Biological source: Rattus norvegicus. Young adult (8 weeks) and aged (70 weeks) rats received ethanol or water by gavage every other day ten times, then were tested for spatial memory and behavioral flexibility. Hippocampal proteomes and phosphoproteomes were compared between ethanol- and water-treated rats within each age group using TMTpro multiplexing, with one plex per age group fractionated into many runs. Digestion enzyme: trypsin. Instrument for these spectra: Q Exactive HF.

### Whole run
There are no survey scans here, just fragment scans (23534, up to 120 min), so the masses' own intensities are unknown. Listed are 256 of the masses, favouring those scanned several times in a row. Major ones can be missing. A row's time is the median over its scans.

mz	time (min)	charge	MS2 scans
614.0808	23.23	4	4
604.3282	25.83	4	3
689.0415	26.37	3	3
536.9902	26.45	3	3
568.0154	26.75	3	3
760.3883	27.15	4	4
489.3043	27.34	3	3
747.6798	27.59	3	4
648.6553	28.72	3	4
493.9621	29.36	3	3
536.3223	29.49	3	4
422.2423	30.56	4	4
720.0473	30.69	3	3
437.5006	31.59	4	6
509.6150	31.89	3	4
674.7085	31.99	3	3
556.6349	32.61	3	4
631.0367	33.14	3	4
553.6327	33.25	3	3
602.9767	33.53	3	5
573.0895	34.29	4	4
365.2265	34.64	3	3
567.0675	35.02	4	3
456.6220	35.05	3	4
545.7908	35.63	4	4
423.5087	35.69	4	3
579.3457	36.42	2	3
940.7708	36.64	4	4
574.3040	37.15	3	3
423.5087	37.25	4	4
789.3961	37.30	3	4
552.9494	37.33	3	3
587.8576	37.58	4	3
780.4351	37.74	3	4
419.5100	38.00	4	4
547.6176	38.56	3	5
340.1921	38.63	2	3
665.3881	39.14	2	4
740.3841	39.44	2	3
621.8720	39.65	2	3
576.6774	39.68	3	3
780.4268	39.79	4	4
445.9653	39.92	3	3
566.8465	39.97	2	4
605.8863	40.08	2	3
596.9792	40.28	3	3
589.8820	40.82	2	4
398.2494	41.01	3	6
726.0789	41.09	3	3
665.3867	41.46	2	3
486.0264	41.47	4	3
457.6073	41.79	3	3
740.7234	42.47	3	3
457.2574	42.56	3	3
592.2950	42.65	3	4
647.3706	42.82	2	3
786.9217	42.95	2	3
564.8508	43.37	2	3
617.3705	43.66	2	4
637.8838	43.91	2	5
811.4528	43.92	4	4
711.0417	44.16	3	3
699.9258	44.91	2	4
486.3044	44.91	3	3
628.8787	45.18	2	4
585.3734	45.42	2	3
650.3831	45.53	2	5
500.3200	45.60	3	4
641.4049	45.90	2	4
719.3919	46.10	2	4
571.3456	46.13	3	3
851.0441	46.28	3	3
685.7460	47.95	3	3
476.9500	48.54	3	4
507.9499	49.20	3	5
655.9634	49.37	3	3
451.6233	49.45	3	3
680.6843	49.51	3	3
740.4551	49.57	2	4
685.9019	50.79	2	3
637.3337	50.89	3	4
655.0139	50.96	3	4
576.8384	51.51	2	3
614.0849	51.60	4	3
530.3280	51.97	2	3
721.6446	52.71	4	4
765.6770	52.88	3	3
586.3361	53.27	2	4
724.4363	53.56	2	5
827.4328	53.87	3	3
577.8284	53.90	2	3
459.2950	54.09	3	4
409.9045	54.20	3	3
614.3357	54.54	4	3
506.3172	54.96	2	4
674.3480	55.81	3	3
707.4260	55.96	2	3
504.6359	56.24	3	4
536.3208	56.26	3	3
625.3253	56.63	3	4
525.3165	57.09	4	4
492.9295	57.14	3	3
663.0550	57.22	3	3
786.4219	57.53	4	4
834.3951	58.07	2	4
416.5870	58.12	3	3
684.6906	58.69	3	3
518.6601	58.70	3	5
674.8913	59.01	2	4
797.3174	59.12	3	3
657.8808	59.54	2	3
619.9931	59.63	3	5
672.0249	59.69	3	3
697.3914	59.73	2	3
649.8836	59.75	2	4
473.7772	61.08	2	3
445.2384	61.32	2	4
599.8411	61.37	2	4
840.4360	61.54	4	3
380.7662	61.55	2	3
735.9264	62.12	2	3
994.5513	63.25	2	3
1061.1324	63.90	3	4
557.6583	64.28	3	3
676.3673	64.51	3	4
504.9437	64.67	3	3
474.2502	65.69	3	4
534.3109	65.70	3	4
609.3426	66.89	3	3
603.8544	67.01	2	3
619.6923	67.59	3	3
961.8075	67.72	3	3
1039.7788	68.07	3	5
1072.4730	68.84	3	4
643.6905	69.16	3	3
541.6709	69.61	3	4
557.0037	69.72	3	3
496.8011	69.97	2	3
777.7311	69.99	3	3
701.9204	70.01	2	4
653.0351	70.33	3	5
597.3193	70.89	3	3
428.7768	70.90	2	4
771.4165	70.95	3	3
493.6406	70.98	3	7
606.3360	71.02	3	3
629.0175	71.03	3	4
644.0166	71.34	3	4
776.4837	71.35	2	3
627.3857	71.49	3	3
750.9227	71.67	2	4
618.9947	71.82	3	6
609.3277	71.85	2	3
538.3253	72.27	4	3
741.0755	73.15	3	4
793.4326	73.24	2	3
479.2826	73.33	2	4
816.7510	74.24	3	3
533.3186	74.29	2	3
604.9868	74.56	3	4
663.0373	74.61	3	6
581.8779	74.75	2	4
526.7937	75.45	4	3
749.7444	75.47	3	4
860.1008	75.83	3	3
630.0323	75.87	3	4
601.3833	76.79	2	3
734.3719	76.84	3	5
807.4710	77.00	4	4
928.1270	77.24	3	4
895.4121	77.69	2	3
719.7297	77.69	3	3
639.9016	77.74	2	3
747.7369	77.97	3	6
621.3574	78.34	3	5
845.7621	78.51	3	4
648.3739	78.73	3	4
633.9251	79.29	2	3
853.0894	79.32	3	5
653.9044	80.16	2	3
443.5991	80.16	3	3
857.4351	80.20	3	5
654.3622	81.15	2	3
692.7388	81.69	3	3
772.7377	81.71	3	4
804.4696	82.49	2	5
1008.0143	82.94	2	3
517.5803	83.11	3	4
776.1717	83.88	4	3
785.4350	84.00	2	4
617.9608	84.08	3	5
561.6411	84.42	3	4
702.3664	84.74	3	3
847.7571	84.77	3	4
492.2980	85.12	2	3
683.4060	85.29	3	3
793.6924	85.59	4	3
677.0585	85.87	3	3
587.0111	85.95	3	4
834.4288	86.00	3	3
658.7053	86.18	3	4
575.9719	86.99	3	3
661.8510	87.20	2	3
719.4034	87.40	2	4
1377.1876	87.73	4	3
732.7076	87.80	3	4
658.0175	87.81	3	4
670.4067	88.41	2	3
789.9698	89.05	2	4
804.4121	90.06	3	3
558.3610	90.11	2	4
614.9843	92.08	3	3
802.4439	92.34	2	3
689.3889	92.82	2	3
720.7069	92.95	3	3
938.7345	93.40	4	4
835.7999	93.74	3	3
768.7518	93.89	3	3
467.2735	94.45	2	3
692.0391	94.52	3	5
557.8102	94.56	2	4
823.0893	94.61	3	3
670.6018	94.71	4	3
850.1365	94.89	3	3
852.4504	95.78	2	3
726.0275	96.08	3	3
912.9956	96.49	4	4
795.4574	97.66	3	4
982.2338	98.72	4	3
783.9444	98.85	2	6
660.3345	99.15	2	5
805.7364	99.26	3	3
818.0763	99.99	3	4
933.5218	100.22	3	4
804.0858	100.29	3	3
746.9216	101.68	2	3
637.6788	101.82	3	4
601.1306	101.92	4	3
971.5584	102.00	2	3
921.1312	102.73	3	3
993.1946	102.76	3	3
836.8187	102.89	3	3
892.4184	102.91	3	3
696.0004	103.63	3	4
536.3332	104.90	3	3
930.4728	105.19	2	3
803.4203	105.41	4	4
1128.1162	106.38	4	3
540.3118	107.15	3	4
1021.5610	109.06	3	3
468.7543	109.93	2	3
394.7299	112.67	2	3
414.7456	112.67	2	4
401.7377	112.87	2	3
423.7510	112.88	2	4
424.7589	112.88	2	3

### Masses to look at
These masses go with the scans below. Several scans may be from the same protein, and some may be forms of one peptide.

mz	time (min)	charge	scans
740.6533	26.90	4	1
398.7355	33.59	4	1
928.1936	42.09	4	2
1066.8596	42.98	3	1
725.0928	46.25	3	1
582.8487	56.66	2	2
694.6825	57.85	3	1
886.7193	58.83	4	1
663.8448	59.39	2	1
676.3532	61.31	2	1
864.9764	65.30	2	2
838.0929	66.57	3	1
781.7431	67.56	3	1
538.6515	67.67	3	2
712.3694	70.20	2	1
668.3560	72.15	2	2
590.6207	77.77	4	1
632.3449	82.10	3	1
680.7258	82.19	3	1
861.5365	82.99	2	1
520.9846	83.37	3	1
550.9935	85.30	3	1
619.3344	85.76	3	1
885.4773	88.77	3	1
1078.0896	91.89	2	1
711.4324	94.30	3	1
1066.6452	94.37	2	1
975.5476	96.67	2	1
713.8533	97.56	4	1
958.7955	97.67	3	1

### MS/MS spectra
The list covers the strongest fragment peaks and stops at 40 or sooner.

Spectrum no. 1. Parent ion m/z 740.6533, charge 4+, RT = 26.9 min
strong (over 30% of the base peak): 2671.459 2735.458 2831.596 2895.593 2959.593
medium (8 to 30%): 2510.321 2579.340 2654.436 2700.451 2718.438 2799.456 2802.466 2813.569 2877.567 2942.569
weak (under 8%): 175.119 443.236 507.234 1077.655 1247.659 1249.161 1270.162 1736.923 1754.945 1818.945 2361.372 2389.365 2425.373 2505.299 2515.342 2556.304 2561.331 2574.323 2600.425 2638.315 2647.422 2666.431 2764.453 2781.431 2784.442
Fragment ions:
b15 2671.459
prec 2959.593
y13-CH4SO 1754.945
y13 1818.945
b4-CH4SO 1077.655
y4-CH4SO 443.236
b13-CH4SO 2389.365
y1 175.119
y4 507.234
Sequence: [+304.2071]-M[+15.9949]K[+304.2071]QEPVK[+304.2071]PEEGRDM[+15.9949]ANR (probable, 90%)
Source protein: Transforming protein RhoA (Rhoa, P61589)

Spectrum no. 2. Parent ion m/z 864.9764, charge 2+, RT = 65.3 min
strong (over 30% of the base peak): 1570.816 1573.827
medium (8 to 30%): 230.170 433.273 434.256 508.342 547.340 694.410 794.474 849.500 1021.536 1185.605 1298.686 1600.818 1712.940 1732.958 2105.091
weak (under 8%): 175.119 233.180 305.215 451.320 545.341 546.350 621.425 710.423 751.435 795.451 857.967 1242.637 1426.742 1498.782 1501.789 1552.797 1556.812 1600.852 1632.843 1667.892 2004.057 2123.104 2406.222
Fragment ions:
b1 433.273
cleaved tag 305.215
y1 175.119
b2 546.350
y5 545.341
Sequence: [+304.2071]-QLYSASTEGLLSR (probable, 90%)
Source protein: Inactive dipeptidyl peptidase 10 (Dpp10, Q6Q629)

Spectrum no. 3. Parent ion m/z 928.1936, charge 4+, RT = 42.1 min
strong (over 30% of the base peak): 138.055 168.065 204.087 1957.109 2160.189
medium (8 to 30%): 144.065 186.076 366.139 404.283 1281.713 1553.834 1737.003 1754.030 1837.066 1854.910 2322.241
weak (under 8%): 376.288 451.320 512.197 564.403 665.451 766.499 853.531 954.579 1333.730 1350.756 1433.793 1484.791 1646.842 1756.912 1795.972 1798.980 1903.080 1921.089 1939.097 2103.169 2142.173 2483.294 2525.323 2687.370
Fragment ions:
oxonium HexNAc 204.087
oxonium HexNAc fragment 138.055
Y1 1957.109
oxonium HexNAc-2H2O 168.065
Y2 2160.189
oxonium HexNAc-H2O 186.076
oxonium HexHexNAc 366.139
b1 404.283
Y0 1754.030
Y3 2322.241
oxonium HexNAc fragment 144.065
y1 451.320
y10 1350.756
y2 564.403
Y1+Fuc 2103.169
y5 853.531
y3 665.451
a1 376.288
y4 766.499
y6 954.579
oxonium HexHexNAcFuc 512.197
y10-NH3 1333.730
Sequence: [+304.2071]-VPGNQTSTTLK[+304.2071], glycosylated (about 1956 Da of glycan, composition uncertain) (probable, 90%)
Source protein: Neural cell adhesion molecule L1 (L1cam, Q05695)

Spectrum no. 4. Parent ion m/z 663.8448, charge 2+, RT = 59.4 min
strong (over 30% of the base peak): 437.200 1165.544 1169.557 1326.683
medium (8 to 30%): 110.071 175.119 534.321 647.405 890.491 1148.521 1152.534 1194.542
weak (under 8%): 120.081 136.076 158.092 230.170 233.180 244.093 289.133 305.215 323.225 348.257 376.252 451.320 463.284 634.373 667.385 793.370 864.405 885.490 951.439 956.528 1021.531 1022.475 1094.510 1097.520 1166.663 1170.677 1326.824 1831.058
Fragment ions:
prec 1326.683
y3 437.200
y1 175.119
b6 890.491
b3 534.321
b4 647.405
cleaved tag 305.215
y8 951.439
b1 376.252
y2-NH3 289.133
a1 348.257
b2 463.284
y7 864.405
y1-NH3 158.092
b7 1021.531
y6 793.370
Sequence: [+304.2071]-ASALQDMMR (secure, 99%)
Source protein: Exportin-T (Xpot, A0A8I5ZT11)

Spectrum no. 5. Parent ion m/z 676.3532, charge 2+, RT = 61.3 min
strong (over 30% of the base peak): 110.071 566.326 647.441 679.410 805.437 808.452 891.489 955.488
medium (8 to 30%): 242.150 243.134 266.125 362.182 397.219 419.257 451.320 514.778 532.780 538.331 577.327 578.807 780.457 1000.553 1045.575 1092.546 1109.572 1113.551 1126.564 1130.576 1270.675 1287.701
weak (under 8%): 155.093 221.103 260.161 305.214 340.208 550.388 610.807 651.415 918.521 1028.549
Fragment ions:
H immonium 110.071
b4 808.452
b5-CH4SO 891.489
b3 679.410
b2 566.326
b5 955.488
y2-H2O 242.150
y2-NH3 243.134
b1 419.257
y3 397.219
HQ internal 266.125
b6 1092.546
a4 780.457
a2 538.331
a3 651.415
y2 260.161
cleaved tag 305.214
b7++ 610.807
b6-CH4SO 1028.549
Sequence: [+304.2071]-NFLEM[+15.9949]HQL (secure, 99%)
Source protein: Phosphoserine aminotransferase (Psat1, A0A0G2KAC0)

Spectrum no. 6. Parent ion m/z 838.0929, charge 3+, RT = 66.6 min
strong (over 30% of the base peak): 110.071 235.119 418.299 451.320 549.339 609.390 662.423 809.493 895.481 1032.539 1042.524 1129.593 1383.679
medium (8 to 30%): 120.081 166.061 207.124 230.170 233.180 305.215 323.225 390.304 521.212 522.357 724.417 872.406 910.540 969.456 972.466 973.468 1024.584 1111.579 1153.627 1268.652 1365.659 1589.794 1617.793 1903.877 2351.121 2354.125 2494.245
Fragment ions:
y8 1129.593
b9 1383.679
y6 895.481
y7 1032.539
b3 662.423
b1 418.299
b4 809.493
y3 609.390
b2 549.339
H immonium 110.071
PH internal 235.119
y1 451.320
y8-H2O 1111.579
b5 910.540
cleaved tag 305.215
y15-H2O++ 973.468
y4 724.417
b8 1268.652
PH-CO internal 207.124
y2 522.357
a1 390.304
F immonium 120.081
b9-H2O 1365.659
b14 1903.877
PHGND internal 521.212
b7 1153.627
b11 1617.793
b6 1024.584
a11 1589.794
Sequence: [+304.2071]-IMLFTNEDDPHGNDSAK[+304.2071] (secure, 99%)
Source protein: X-ray repair cross-complementing protein 6 (G22p1, Q8VIB1)

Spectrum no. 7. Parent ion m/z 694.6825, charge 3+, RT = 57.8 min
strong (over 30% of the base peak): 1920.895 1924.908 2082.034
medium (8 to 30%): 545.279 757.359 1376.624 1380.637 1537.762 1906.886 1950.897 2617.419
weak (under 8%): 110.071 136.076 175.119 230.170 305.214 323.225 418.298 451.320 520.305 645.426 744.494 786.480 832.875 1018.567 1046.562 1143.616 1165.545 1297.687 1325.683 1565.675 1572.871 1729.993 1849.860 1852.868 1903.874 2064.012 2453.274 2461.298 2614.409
Fragment ions:
prec 2082.034
y5 545.279
b12 1537.762
y7 757.359
y1 175.119
a10 1297.687
b4 645.426
b10 1325.683
y16++ 832.875
b5 744.494
y15 1565.675
b1 418.298
cleaved tag 305.214
Sequence: [+304.2071]-LVAGVMGQNEPDQGGQR plus a sodium ion in place of a proton (+21.982 Da), site not determined (uncertain, 40%) or something unlisted (uncertain, 60%)
Source protein: 3-hydroxyacyl-CoA dehydrogenase type-2 (Hsd17b10, O70351), if the peptide is right

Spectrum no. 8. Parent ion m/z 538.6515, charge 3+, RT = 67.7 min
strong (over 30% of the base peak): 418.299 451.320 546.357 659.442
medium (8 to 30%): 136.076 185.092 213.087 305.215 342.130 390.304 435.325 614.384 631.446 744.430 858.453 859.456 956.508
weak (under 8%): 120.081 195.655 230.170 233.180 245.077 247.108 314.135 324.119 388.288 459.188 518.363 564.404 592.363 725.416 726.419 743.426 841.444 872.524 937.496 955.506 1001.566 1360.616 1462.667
Fragment ions:
b2 546.357
b1 418.299
y1 451.320
b3 659.442
y2 614.384
PD internal 213.087
PDE internal 342.130
Y immonium 136.076
a3 631.446
cleaved tag 305.215
a1 390.304
y4 858.453
PD-CO internal 185.092
a2 518.363
y3 743.426
y5 955.506
y3-H2O 725.416
DE internal 245.077
PDE-H2O internal 324.119
y5-H2O 937.496
Sequence: [+304.2071]-IQIPDEYK[+304.2071] (secure, 99%)
Source protein: Neural cell adhesion molecule L1 (L1cam, Q05695)

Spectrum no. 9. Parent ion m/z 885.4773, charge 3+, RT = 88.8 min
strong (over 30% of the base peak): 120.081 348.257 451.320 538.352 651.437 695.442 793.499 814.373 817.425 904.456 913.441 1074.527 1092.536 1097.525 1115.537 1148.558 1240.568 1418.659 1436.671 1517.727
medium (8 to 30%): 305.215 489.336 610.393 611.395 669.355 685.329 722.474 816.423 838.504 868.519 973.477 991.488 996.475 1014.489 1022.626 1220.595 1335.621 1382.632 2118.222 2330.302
Fragment ions:
y1 451.320
y2 538.352
F immonium 120.081
y3 651.437
y4 722.474
cleaved tag 305.215
b4 669.355
b5 816.423
Sequence: [+304.2071]-SYGGFSSTQDTVVALDALSK[+304.2071] (probable, 90%)
Source protein: Alpha-1-inhibitor 3 (A1i3, P14046)

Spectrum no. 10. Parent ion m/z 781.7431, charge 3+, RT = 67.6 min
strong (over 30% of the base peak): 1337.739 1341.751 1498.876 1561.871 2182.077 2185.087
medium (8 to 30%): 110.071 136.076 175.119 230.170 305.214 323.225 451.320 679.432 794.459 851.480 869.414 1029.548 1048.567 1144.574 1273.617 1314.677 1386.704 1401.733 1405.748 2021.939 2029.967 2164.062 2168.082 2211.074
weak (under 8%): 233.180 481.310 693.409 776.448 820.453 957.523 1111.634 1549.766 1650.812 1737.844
Fragment ions:
y5 1029.548
y1 175.119
cleaved tag 305.214
y8 1386.704
b5 794.459
y6 1144.574
Y immonium 136.076
b9 1314.677
y7 1273.617
y11 1737.844
b6 957.523
b4 693.409
y10 1650.812
b5-H2O 776.448
y9 1549.766
Sequence: [+304.2071]-STLSTYLEDC[+57.0215]K[+304.2071]FDR (secure, 99%)
Source protein: COMM domain-containing protein 3 (Commd3, Q6P9U3)

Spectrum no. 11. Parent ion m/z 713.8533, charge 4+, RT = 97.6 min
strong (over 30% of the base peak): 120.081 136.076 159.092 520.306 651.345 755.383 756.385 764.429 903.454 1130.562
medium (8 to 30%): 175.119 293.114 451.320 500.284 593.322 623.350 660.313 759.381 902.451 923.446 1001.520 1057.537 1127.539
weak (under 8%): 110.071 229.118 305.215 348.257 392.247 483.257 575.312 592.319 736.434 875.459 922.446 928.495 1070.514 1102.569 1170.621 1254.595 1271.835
Fragment ions:
F immonium 120.081
Y immonium 136.076
b3 651.345
b4 764.429
b2 520.306
y5 660.313
y4 500.284
y6 759.381
YE internal 293.114
y1 175.119
a3 623.350
cleaved tag 305.215
b1 392.247
ID internal 229.118
a4 736.434
y4-NH3 483.257
y7 922.446
y10 1254.595
Sequence: [+304.2071]-SQMIYEIIDNSQGFYVC[+57.0215]PVER (secure, 99%)
Source protein: Phosphoserine aminotransferase (Psat1, A0A0G2KAC0)

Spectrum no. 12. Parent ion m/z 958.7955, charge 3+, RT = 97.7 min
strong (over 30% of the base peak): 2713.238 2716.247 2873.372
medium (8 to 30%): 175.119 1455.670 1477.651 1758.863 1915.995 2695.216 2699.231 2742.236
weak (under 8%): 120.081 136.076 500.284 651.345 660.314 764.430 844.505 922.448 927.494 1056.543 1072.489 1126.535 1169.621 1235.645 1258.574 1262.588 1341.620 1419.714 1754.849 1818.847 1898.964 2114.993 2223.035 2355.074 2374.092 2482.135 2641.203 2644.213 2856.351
Against scan 11, the neutral mass is about 21.98 Da heavier. Recurring here: that scan's b3, b4, y1, y4, y5 and y7.
Fragment ions:
y12 1455.670
y1 175.119
b4 764.430
b6 1056.543
y9 1126.535
b3 651.345
y15 1818.847
y4 500.284
y5 660.314
Y immonium 136.076
b9 1419.714
y11 1341.620
F immonium 120.081
y7 922.448
b5 927.494
y19 2355.074
b7 1169.621
Sequence: [+304.2071]-SQMIYEIIDNSQGFYVC[+57.0215]PVER with a sodium ion in place of a proton (+21.982 Da); the site is not settled (probable, 90%)
Source protein: Phosphoserine aminotransferase (Psat1, A0A0G2KAC0)

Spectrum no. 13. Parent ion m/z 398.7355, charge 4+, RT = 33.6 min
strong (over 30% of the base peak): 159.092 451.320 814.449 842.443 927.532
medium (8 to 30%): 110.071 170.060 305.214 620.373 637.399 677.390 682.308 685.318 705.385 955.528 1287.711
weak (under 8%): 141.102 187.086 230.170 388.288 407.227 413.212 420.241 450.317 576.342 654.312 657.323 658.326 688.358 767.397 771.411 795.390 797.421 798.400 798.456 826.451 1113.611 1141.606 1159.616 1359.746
Fragment ions:
b4 842.443
W immonium 159.092
a4 814.449
y1 451.320
a5 927.532
y2 637.399
b5 955.528
b3 705.385
H immonium 110.071
y2-NH3 620.373
a3 677.390
cleaved tag 305.214
b2 576.342
b3-NH3 688.358
b4-NH3++ 413.212
b6 1141.606
b1 420.241
a6 1113.611
Sequence: [+304.2071]-DREHLWK[+304.2071] (secure, 99%)
Source protein: NADPH--cytochrome P450 reductase (Por, P00388)

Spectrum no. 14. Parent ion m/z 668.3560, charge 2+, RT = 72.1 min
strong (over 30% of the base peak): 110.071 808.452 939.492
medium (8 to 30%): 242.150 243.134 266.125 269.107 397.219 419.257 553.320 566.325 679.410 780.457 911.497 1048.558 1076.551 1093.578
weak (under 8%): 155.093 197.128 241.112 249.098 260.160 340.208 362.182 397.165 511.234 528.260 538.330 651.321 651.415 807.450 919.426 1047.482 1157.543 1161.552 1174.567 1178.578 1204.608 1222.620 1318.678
Against scan 5, this peptide measures about 15.99 Da lighter. Recurring here: that scan's b1, b2, b3, b4, y2 and y3. Shifted by that mass: that scan's b5 to 939.492, b6 to 1076.551.
Fragment ions:
b4 808.452
H immonium 110.071
b5 939.492
b2 566.325
b3 679.410
y2-H2O 242.150
HQ internal 266.125
y2-NH3 243.134
b1 419.257
a5 911.497
y3 397.219
a4 780.457
b6 1076.551
MH internal 269.107
a6 1048.558
b7 1204.608
a2 538.330
y2 260.160
a3 651.415
MHQ internal 397.165
MH-CO internal 241.112
y4 528.260
y4-NH3 511.234
Sequence: [+304.2071]-NFLEMHQL (secure, 99%)
Source protein: Phosphoserine aminotransferase (Psat1, A0A0G2KAC0)

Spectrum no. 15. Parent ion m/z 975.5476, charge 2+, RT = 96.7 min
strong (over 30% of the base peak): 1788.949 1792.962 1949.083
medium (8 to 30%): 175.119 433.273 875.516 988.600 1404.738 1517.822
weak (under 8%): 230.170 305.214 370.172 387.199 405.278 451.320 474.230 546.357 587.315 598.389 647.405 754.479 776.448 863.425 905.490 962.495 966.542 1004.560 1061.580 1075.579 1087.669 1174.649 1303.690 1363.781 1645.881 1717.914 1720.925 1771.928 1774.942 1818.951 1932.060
Fragment ions:
b1 433.273
y13 1517.822
y1 175.119
b5 875.516
b6 988.600
y12 1404.738
b7 1087.669
b4 776.448
y10 1174.649
y5 587.315
y9 1075.579
b2 546.357
y11 1303.690
y7 863.425
y3-NH3 370.172
y8 962.495
prec-H2O++ 966.542
b9 1363.781
cleaved tag 305.214
b3 647.405
a1 405.278
y3 387.199
y4 474.230
Sequence: [+304.2071]-QLTEVLVFELSPDR (secure, 99%)
Source protein: Exocyst complex component 8 (Exoc8, O54924)
Looks chimeric with: [+304.2071]-EDVGTVVGIDLGTTYSC[+57.0215]VGVFK[+304.2071] (3+, m/z 975.52): y1 451.320, y2 598.389, y4 754.479, b6 905.490, b7 1004.560, b8 1061.580

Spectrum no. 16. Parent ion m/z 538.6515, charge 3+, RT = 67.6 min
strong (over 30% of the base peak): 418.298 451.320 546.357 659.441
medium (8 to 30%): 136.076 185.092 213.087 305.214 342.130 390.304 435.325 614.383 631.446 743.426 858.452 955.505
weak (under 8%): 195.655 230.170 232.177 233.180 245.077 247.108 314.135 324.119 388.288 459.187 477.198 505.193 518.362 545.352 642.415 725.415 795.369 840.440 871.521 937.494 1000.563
The same precursor as scan 8 and at about the same time. The peaks in common include scan 8's b1, b2, b3, y1, y2, y3, y4 and y5.
Fragment ions:
b2 546.357
b1 418.298
y1 451.320
b3 659.441
y2 614.383
PD internal 213.087
y5 955.505
y4 858.452
y3 743.426
PDE internal 342.130
Y immonium 136.076
a3 631.446
PD-CO internal 185.092
cleaved tag 305.214
a1 390.304
a2 518.362
y3-H2O 725.415
b5 871.521
y5-H2O 937.494
DE internal 245.077
y4-H2O 840.440
b6 1000.563
PDEY internal 505.193
PDE-H2O internal 324.119
b3-NH3 642.415
Sequence: [+304.2071]-IQIPDEYK[+304.2071] (secure, 99%)
Source protein: Neural cell adhesion molecule L1 (L1cam, Q05695)

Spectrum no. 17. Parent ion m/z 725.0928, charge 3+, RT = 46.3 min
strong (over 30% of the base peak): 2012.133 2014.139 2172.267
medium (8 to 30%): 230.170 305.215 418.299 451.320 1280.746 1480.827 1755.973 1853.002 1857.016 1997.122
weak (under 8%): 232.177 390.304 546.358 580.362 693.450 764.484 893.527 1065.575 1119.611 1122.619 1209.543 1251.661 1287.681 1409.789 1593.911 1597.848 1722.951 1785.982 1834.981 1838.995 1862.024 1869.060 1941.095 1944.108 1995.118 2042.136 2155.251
Fragment ions:
b7 1280.746
y11 1755.973
y1 451.320
b1 418.299
cleaved tag 305.215
b9 1480.827
y5 893.527
b11 1722.951
y2 580.362
y7 1065.575
b8 1409.789
b10 1593.911
y4 764.484
y3 693.450
a1 390.304
Sequence: [+304.2071]-IGNSK[+304.2071]GDEALEK[+304.2071] (secure, 99%)
Source protein: Phosphoserine aminotransferase (Psat1, A0A0G2KAC0)

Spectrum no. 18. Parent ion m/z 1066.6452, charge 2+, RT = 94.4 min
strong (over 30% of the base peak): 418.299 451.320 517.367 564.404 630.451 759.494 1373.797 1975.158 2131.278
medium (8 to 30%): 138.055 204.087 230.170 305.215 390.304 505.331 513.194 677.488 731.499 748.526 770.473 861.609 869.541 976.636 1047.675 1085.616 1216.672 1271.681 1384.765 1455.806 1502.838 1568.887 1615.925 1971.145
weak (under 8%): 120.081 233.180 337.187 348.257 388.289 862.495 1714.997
Fragment ions:
b4 759.494
y10 1373.797
b2 517.367
b1 418.299
y1 451.320
b3 630.451
y2 564.404
y4 748.526
b9 1271.681
y3 677.488
y5 861.609
cleaved tag 305.215
b7 1085.616
b11 1455.806
PNDAD internal 513.194
y7 1047.675
a1 390.304
b10 1384.765
b12 1568.887
y4-NH3 731.499
y11 1502.838
y12 1615.925
y6 976.636
y13 1714.997
Sequence: [+304.2071]-LVLEPNDADIALLK[+304.2071] (secure, 99%)
Source protein: Plasminogen (Plg, Q01177)

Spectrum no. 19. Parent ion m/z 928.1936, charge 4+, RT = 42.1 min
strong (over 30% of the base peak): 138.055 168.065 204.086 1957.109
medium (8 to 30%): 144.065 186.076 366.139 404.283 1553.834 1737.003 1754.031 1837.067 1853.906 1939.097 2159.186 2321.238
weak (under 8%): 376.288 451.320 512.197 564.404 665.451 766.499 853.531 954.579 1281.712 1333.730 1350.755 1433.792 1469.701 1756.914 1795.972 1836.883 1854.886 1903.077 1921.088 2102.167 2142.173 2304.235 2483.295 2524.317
Fragment ions:
oxonium HexNAc 204.086
oxonium HexNAc fragment 138.055
Y1 1957.109
oxonium HexNAc-2H2O 168.065
oxonium HexNAc-H2O 186.076
oxonium HexHexNAc 366.139
b1 404.283
Y0 1754.031
oxonium HexNAc fragment 144.065
y1 451.320
y10 1350.755
y2 564.404
y5 853.531
y3 665.451
a1 376.288
y10-NH3 1333.730
y4 766.499
y6 954.579
oxonium HexHexNAcFuc 512.197
Sequence: [+304.2071]-VPGNQTSTTLK[+304.2071], glycosylated (about 1956 Da of glycan, composition uncertain) (probable, 90%)
Source protein: Neural cell adhesion molecule L1 (L1cam, Q05695)

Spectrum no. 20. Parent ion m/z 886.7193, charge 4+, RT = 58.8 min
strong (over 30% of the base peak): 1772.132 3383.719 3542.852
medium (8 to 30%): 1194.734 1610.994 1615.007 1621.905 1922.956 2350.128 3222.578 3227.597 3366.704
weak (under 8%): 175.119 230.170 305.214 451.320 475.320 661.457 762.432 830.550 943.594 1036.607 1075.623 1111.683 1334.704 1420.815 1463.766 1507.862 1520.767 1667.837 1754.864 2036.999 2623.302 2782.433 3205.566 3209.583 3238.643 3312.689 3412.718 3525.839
Fragment ions:
b6 1194.734
y19 2350.128
y15 1922.956
b10 1621.905
y6 1075.623
y9 1334.704
y13 1754.864
b9 1507.862
y20 2782.433
y11 1520.767
y16 2036.999
b5 762.432
cleaved tag 305.214
y12 1667.837
y1 175.119
b2 475.320
Sequence: [+304.2071]-GISAEK[+304.2071]PSENPASFGESGDK[+304.2071]YSAFR (secure, 99%)
Source protein: Synergin gamma (Synrg, Q9JKC9)

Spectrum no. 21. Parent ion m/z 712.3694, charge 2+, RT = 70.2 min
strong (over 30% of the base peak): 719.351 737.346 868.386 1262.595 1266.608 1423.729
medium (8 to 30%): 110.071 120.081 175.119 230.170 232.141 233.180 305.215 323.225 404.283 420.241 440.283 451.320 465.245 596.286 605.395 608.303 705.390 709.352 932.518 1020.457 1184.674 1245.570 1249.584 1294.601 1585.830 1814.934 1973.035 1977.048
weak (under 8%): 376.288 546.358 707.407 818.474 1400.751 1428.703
Fragment ions:
prec 1423.729
y6 719.351
b3 705.390
y8 1020.457
y2 232.141
cleaved tag 305.215
y1 175.119
b1 404.283
b5 932.518
b4 818.474
a1 376.288
Sequence: [+304.2071]-VWDLNMEGR (secure, 99%)
Source protein: Serine/threonine-protein phosphatase 2A 55 kDa regulatory subunit B delta isoform (Ppp2r2d, P56932)

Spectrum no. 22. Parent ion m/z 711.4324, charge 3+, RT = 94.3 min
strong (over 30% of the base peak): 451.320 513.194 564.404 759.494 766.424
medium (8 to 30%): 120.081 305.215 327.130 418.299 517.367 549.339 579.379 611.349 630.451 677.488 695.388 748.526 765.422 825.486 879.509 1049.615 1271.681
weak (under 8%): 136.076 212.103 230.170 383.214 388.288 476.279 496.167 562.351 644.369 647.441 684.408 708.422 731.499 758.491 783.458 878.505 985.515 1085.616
The same neutral mass as scan 18, in a different charge state and at about the same time. Recurring here: scan 18's b3, b4, b7, b9, y1, y2, y3 and y4.
Fragment ions:
b4 759.494
y1 451.320
PNDAD internal 513.194
y2 564.404
b9 1271.681
b3 630.451
y4 748.526
y3 677.488
b2 517.367
PND internal 327.130
b1 418.299
cleaved tag 305.215
b7 1085.616
PN internal 212.103
y4-NH3 731.499
Sequence: [+304.2071]-LVLEPNDADIALLK[+304.2071] (secure, 99%)
Source protein: Plasminogen (Plg, Q01177)

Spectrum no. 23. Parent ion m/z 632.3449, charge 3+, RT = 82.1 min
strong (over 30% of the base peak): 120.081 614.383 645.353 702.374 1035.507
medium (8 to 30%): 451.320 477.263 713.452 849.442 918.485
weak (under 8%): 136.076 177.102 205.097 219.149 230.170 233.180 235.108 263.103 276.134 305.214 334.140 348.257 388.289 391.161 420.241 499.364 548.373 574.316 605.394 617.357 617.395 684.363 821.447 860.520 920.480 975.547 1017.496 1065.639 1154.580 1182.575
Fragment ions:
F immonium 120.081
b5 702.374
y2 614.383
b8 1035.507
b4 645.353
y1 451.320
b6 849.442
y3 713.452
b2 477.263
b7 920.480
b1 420.241
Y immonium 136.076
FAD internal 334.140
a6 821.447
b3 574.316
b9 1182.575
GF-CO internal 177.102
cleaved tag 305.214
a4 617.357
GFAD internal 391.161
DF-CO internal 235.108
GF internal 205.097
y4 860.520
y5 975.547
a9 1154.580
DF internal 263.103
AGF internal 276.134
b8-H2O 1017.496
b5-H2O 684.363
Sequence: [+304.2071]-DGPAGFADFVYK[+304.2071] (secure, 99%)
Source protein: Exportin-T (Xpot, A0A8I5ZT11)

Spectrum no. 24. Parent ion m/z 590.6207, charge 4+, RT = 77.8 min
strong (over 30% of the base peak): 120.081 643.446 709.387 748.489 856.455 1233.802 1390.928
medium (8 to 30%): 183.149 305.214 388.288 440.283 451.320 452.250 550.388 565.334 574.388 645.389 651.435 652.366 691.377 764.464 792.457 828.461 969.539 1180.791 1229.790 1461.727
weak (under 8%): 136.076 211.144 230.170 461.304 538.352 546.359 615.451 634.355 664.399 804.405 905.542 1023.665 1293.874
Fragment ions:
y7 1390.928
y4 748.489
b5 856.455
b4 709.387
F immonium 120.081
PLK[+304.2071] internal 643.446
y1 451.320
y5 1180.791
a5 828.461
b5-CH4SO 792.457
cleaved tag 305.214
b3 652.366
y2 550.388
y3 651.435
IP-CO internal 183.149
b6 969.539
b1 452.250
b4-H2O 691.377
b4-CH4SO 645.389
b2 565.334
b11++ 905.542
y6 1293.874
b3-H2O 634.355
IP internal 211.144
Sequence: [+304.2071]-M[+15.9949]LSGFIPLK[+304.2071]PTVK[+304.2071] (secure, 99%)
Source protein: Alpha-1-inhibitor 3 (A1i3, P14046) (or a close relative)

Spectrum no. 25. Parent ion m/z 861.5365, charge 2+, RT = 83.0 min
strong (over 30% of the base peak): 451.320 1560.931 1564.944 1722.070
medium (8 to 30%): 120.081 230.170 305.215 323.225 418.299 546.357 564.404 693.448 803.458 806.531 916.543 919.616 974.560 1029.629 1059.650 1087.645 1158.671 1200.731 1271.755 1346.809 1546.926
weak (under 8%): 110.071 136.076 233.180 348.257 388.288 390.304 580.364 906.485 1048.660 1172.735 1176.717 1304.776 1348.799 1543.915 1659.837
Fragment ions:
prec 1722.070
y1 451.320
b7 1158.671
b4 803.458
b5 916.543
b1 418.299
b6 1029.629
cleaved tag 305.215
y4 806.531
y2 564.404
y3 693.448
b2 546.357
b8 1271.755
y5 919.616
a1 390.304
y8 1304.776
y6 1048.660
y7 1176.717
Sequence: [+304.2071]-LQQEILELK[+304.2071] (secure, 99%)
Source protein: Janus kinase and microtubule-interacting protein 1 (Jakmip1, Q3SWS9)

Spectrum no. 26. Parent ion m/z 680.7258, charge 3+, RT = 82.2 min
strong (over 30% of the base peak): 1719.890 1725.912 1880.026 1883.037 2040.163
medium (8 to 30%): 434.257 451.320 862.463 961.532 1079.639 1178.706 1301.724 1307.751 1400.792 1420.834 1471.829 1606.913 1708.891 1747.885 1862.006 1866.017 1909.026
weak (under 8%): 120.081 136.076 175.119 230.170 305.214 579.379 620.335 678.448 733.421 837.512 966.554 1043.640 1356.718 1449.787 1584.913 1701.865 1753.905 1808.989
Fragment ions:
prec 2040.163
b4 862.463
y10 1606.913
y8 1307.751
y7 1178.706
y6 1079.639
y9 1420.834
b1 434.257
b5 961.532
y1 175.119
y4 837.512
b2 620.335
b3 733.421
y5 966.554
cleaved tag 305.214
Sequence: [+304.2071]-EWLEVLEETK[+304.2071]R (secure, 99%)
Source protein: Exocyst complex component 8 (Exoc8, O54924)

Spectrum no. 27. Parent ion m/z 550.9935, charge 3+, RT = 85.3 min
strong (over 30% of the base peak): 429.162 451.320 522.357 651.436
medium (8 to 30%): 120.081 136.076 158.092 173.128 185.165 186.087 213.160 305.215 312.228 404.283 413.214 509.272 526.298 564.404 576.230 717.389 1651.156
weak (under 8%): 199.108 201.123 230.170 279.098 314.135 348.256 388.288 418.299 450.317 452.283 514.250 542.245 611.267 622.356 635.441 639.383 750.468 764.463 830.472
Fragment ions:
y1 451.320
y3 651.436
PTDD internal 429.162
a2 185.165
b2 213.160
y2 564.404
F immonium 120.081
IS-CO internal 173.128
b3 312.228
cleaved tag 305.215
IS internal 201.123
PTD internal 314.135
b6-H2O 639.383
PTDDI internal 542.245
PT internal 199.108
Sequence: LVVFPTDDISLK[+304.2071] (favoured, 80%) or something unlisted (outside chance, 20%)
Source protein: Neural cell adhesion molecule L1 (L1cam, Q05695), if the peptide is right

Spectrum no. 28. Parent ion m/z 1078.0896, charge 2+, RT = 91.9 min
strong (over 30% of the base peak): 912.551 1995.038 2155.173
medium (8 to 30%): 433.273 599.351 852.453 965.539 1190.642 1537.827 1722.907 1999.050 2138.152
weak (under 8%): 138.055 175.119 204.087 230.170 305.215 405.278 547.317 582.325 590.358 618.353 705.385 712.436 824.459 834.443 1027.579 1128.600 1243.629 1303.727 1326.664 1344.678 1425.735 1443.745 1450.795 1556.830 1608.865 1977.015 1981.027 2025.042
Fragment ions:
prec 2155.173
y8 912.551
y5 599.351
b6 965.539
y13 1537.827
y15 1722.907
b1 433.273
y10 1190.642
b5 852.453
b8 1243.629
y1 175.119
y11 1303.727
b3 618.353
b4 705.385
b2 547.317
y12 1450.795
y14 1608.865
y9 1027.579
y6 712.436
b11 1556.830
b9 1344.678
b10 1443.745
b7 1128.600
y5-NH3 582.325
cleaved tag 305.215
b10-H2O 1425.735
a3 590.358
b9-H2O 1326.664
b5-H2O 834.443
a1 405.278
a5 824.459
Sequence: [+304.2071]-QNASFLYDTVLPVVER (secure, 99%)
Source protein: Exocyst complex component 8 (Exoc8, O54924)

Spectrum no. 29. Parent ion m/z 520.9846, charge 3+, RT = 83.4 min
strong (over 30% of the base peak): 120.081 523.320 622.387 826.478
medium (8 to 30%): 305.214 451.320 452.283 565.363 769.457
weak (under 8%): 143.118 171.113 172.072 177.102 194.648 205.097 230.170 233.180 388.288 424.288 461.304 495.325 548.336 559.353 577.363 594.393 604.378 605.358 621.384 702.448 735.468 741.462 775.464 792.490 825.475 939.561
Fragment ions:
b3 622.387
b5 826.478
F immonium 120.081
b2 523.320
y1 451.320
b4 769.457
y2 565.363
b1 452.283
cleaved tag 305.214
AV-CO internal 143.118
y3-NH3 605.358
a3 594.393
y2-NH3 548.336
y5 792.490
AV internal 171.113
FG internal 205.097
y4 735.468
a4 741.462
a1 424.288
a2 495.325
b6 939.561
FG-CO internal 177.102
GN internal 172.072
y5-NH3 775.464
b3-H2O 604.378
Sequence: [+304.2071]-FAVFGLGNK[+304.2071] (secure, 99%)
Source protein: NADPH--cytochrome P450 reductase (Por, P00388)

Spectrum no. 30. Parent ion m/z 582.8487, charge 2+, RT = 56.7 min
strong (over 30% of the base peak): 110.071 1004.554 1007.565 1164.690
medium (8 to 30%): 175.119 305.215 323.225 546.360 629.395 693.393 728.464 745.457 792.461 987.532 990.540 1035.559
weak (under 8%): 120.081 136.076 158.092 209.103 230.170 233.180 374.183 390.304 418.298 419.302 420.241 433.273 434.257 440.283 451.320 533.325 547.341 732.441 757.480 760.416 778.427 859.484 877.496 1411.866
Fragment ions:
prec 1164.690
y7 745.457
y1 175.119
cleaved tag 305.215
b5 778.427
b5-H2O 760.416
b6-H2O 859.484
y1-NH3 158.092
b1 420.241
b2 533.325
b6 877.496
Sequence: [+304.2071]-DLASSVLR (probable, 90%)
Source protein: Aromatic-L-amino-acid decarboxylase (Ddc, P14173)

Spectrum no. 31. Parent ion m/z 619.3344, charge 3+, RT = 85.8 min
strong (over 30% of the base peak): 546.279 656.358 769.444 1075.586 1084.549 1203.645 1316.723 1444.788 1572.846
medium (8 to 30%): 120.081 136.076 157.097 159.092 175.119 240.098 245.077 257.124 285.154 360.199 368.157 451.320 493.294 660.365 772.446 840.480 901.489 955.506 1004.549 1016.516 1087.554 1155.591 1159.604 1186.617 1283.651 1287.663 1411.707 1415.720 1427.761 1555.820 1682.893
Fragment ions:
b3 656.358
y4 546.279
b4 769.444
b7 1084.549
b6 955.506
y6 772.446
y1 175.119
y3 360.199
b2 493.294
Y immonium 136.076
y8 1016.516
b5 840.480
y9 1087.554
y7 901.489
W immonium 159.092
DE internal 245.077
Sequence: [+304.2071]-TSYLADEILWGQR (secure, 99%)
Source protein: ATP-sensitive inward rectifier potassium channel 11 (Kcnj11, P70673)

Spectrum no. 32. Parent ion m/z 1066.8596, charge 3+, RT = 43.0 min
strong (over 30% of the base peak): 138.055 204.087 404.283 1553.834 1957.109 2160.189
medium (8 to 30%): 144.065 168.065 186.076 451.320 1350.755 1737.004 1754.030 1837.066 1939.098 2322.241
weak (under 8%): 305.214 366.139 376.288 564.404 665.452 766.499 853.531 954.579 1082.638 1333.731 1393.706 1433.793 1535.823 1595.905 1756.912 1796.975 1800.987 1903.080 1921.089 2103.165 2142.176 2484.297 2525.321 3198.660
Fragment ions:
Y1 1957.109
oxonium HexNAc 204.087
oxonium HexNAc fragment 138.055
b1 404.283
Y2 2160.189
oxonium HexNAc-H2O 186.076
oxonium HexNAc-2H2O 168.065
Y0 1754.030
y10 1350.755
oxonium HexNAc fragment 144.065
y1 451.320
Y3 2322.241
a1 376.288
oxonium HexHexNAc 366.139
y10-NH3 1333.731
y5 853.531
y2 564.404
y3 665.452
y6 954.579
y4 766.499
cleaved tag 305.214
Y4 2484.297
Y1+Fuc 2103.165
y7 1082.638
Sequence: [+304.2071]-VPGN[+1444.5339]QTSTTLK[+304.2071] (probable, 90%)
Source protein: Neural cell adhesion molecule L1 (L1cam, Q05695)

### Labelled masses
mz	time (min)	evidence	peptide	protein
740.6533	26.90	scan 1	[+304.2071]-M[+15.9949]K[+304.2071]QEPVK[+304.2071]PEEGRDM[+15.9949]ANR	Rhoa
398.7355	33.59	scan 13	[+304.2071]-DREHLWK[+304.2071]	Por
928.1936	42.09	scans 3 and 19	[+304.2071]-VPGNQTSTTLK[+304.2071], glycosylated (about 1956 Da of glycan, composition uncertain)	L1cam
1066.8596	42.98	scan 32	[+304.2071]-VPGN[+1444.5339]QTSTTLK[+304.2071]	L1cam
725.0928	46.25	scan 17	[+304.2071]-IGNSK[+304.2071]GDEALEK[+304.2071]	Psat1
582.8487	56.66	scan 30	[+304.2071]-DLASSVLR	Ddc
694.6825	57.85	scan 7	[+304.2071]-LVAGVMGQNEPDQGGQR with a sodium ion in place of a proton (+21.982 Da) (unlocalised) (only a guess)	Hsd17b10, if the peptide is right
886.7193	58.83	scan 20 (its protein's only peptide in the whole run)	[+304.2071]-GISAEK[+304.2071]PSENPASFGESGDK[+304.2071]YSAFR	Synrg (rests on one peptide)
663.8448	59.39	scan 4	[+304.2071]-ASALQDMMR	Xpot
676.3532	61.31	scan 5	[+304.2071]-NFLEM[+15.9949]HQL	Psat1
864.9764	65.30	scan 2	[+304.2071]-QLYSASTEGLLSR	Dpp10
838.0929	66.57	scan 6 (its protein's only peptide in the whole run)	[+304.2071]-IMLFTNEDDPHGNDSAK[+304.2071]	G22p1 (rests on one peptide)
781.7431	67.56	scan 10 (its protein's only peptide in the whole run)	[+304.2071]-STLSTYLEDC[+57.0215]K[+304.2071]FDR	Commd3 (rests on one peptide)
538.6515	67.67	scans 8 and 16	[+304.2071]-IQIPDEYK[+304.2071]	L1cam
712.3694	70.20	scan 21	[+304.2071]-VWDLNMEGR	Ppp2r2d
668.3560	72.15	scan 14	[+304.2071]-NFLEMHQL	Psat1
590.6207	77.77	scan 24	[+304.2071]-M[+15.9949]LSGFIPLK[+304.2071]PTVK[+304.2071]	A1i3 (or a close relative)
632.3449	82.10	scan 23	[+304.2071]-DGPAGFADFVYK[+304.2071]	Xpot
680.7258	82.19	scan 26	[+304.2071]-EWLEVLEETK[+304.2071]R	Exoc8
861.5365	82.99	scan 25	[+304.2071]-LQQEILELK[+304.2071]	Jakmip1
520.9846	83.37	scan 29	[+304.2071]-FAVFGLGNK[+304.2071]	Por
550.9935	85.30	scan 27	LVVFPTDDISLK[+304.2071] (uncertain)	L1cam, if the peptide is right
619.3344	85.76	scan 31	[+304.2071]-TSYLADEILWGQR	Kcnj11
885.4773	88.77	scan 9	[+304.2071]-SYGGFSSTQDTVVALDALSK[+304.2071]	A1i3
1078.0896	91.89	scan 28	[+304.2071]-QNASFLYDTVLPVVER	Exoc8
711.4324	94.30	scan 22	[+304.2071]-LVLEPNDADIALLK[+304.2071]	Plg
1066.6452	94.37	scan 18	[+304.2071]-LVLEPNDADIALLK[+304.2071]	Plg
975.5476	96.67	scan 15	[+304.2071]-QLTEVLVFELSPDR	Exoc8
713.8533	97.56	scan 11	[+304.2071]-SQMIYEIIDNSQGFYVC[+57.0215]PVER	Psat1
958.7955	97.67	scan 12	[+304.2071]-SQMIYEIIDNSQGFYVC[+57.0215]PVER with a sodium ion in place of a proton (+21.982 Da) (unlocalised)	Psat1

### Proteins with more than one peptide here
- Scans 3, 8, 16, 19 and 32: 2 peptides of Neural cell adhesion molecule L1 (L1cam, Q05695). These scans cover residues 20-27 and 667-677 of its 1259 residues. Scan 27 may belong here too.
- Scans 4 and 23: 2 peptides of Exportin-T (Xpot, A0A8I5ZT11). These scans cover residues 475-483 and 860-871 of its 962 residues.
- Scans 5, 11, 12, 14 and 17: 3 peptides of Phosphoserine aminotransferase (Psat1, A0A0G2KAC0). These scans cover residues 275-295, 307-318 and 363-370 of its 370 residues.
- Scans 9 and 24: 2 peptides of Alpha-1-inhibitor 3 (A1i3, P14046). These scans cover residues 1247-1266 and 1388-1400 of its 1477 residues. 1 of the peptides could also come from a close relative.
- Scans 13 and 29: 2 peptides of NADPH--cytochrome P450 reductase (Por, P00388). These scans cover residues 168-176 and 612-618 of its 678 residues.
- Scans 15, 26 and 28: 3 peptides of Exocyst complex component 8 (Exoc8, O54924). These scans cover residues 263-273, 380-393 and 667-682 of its 716 residues.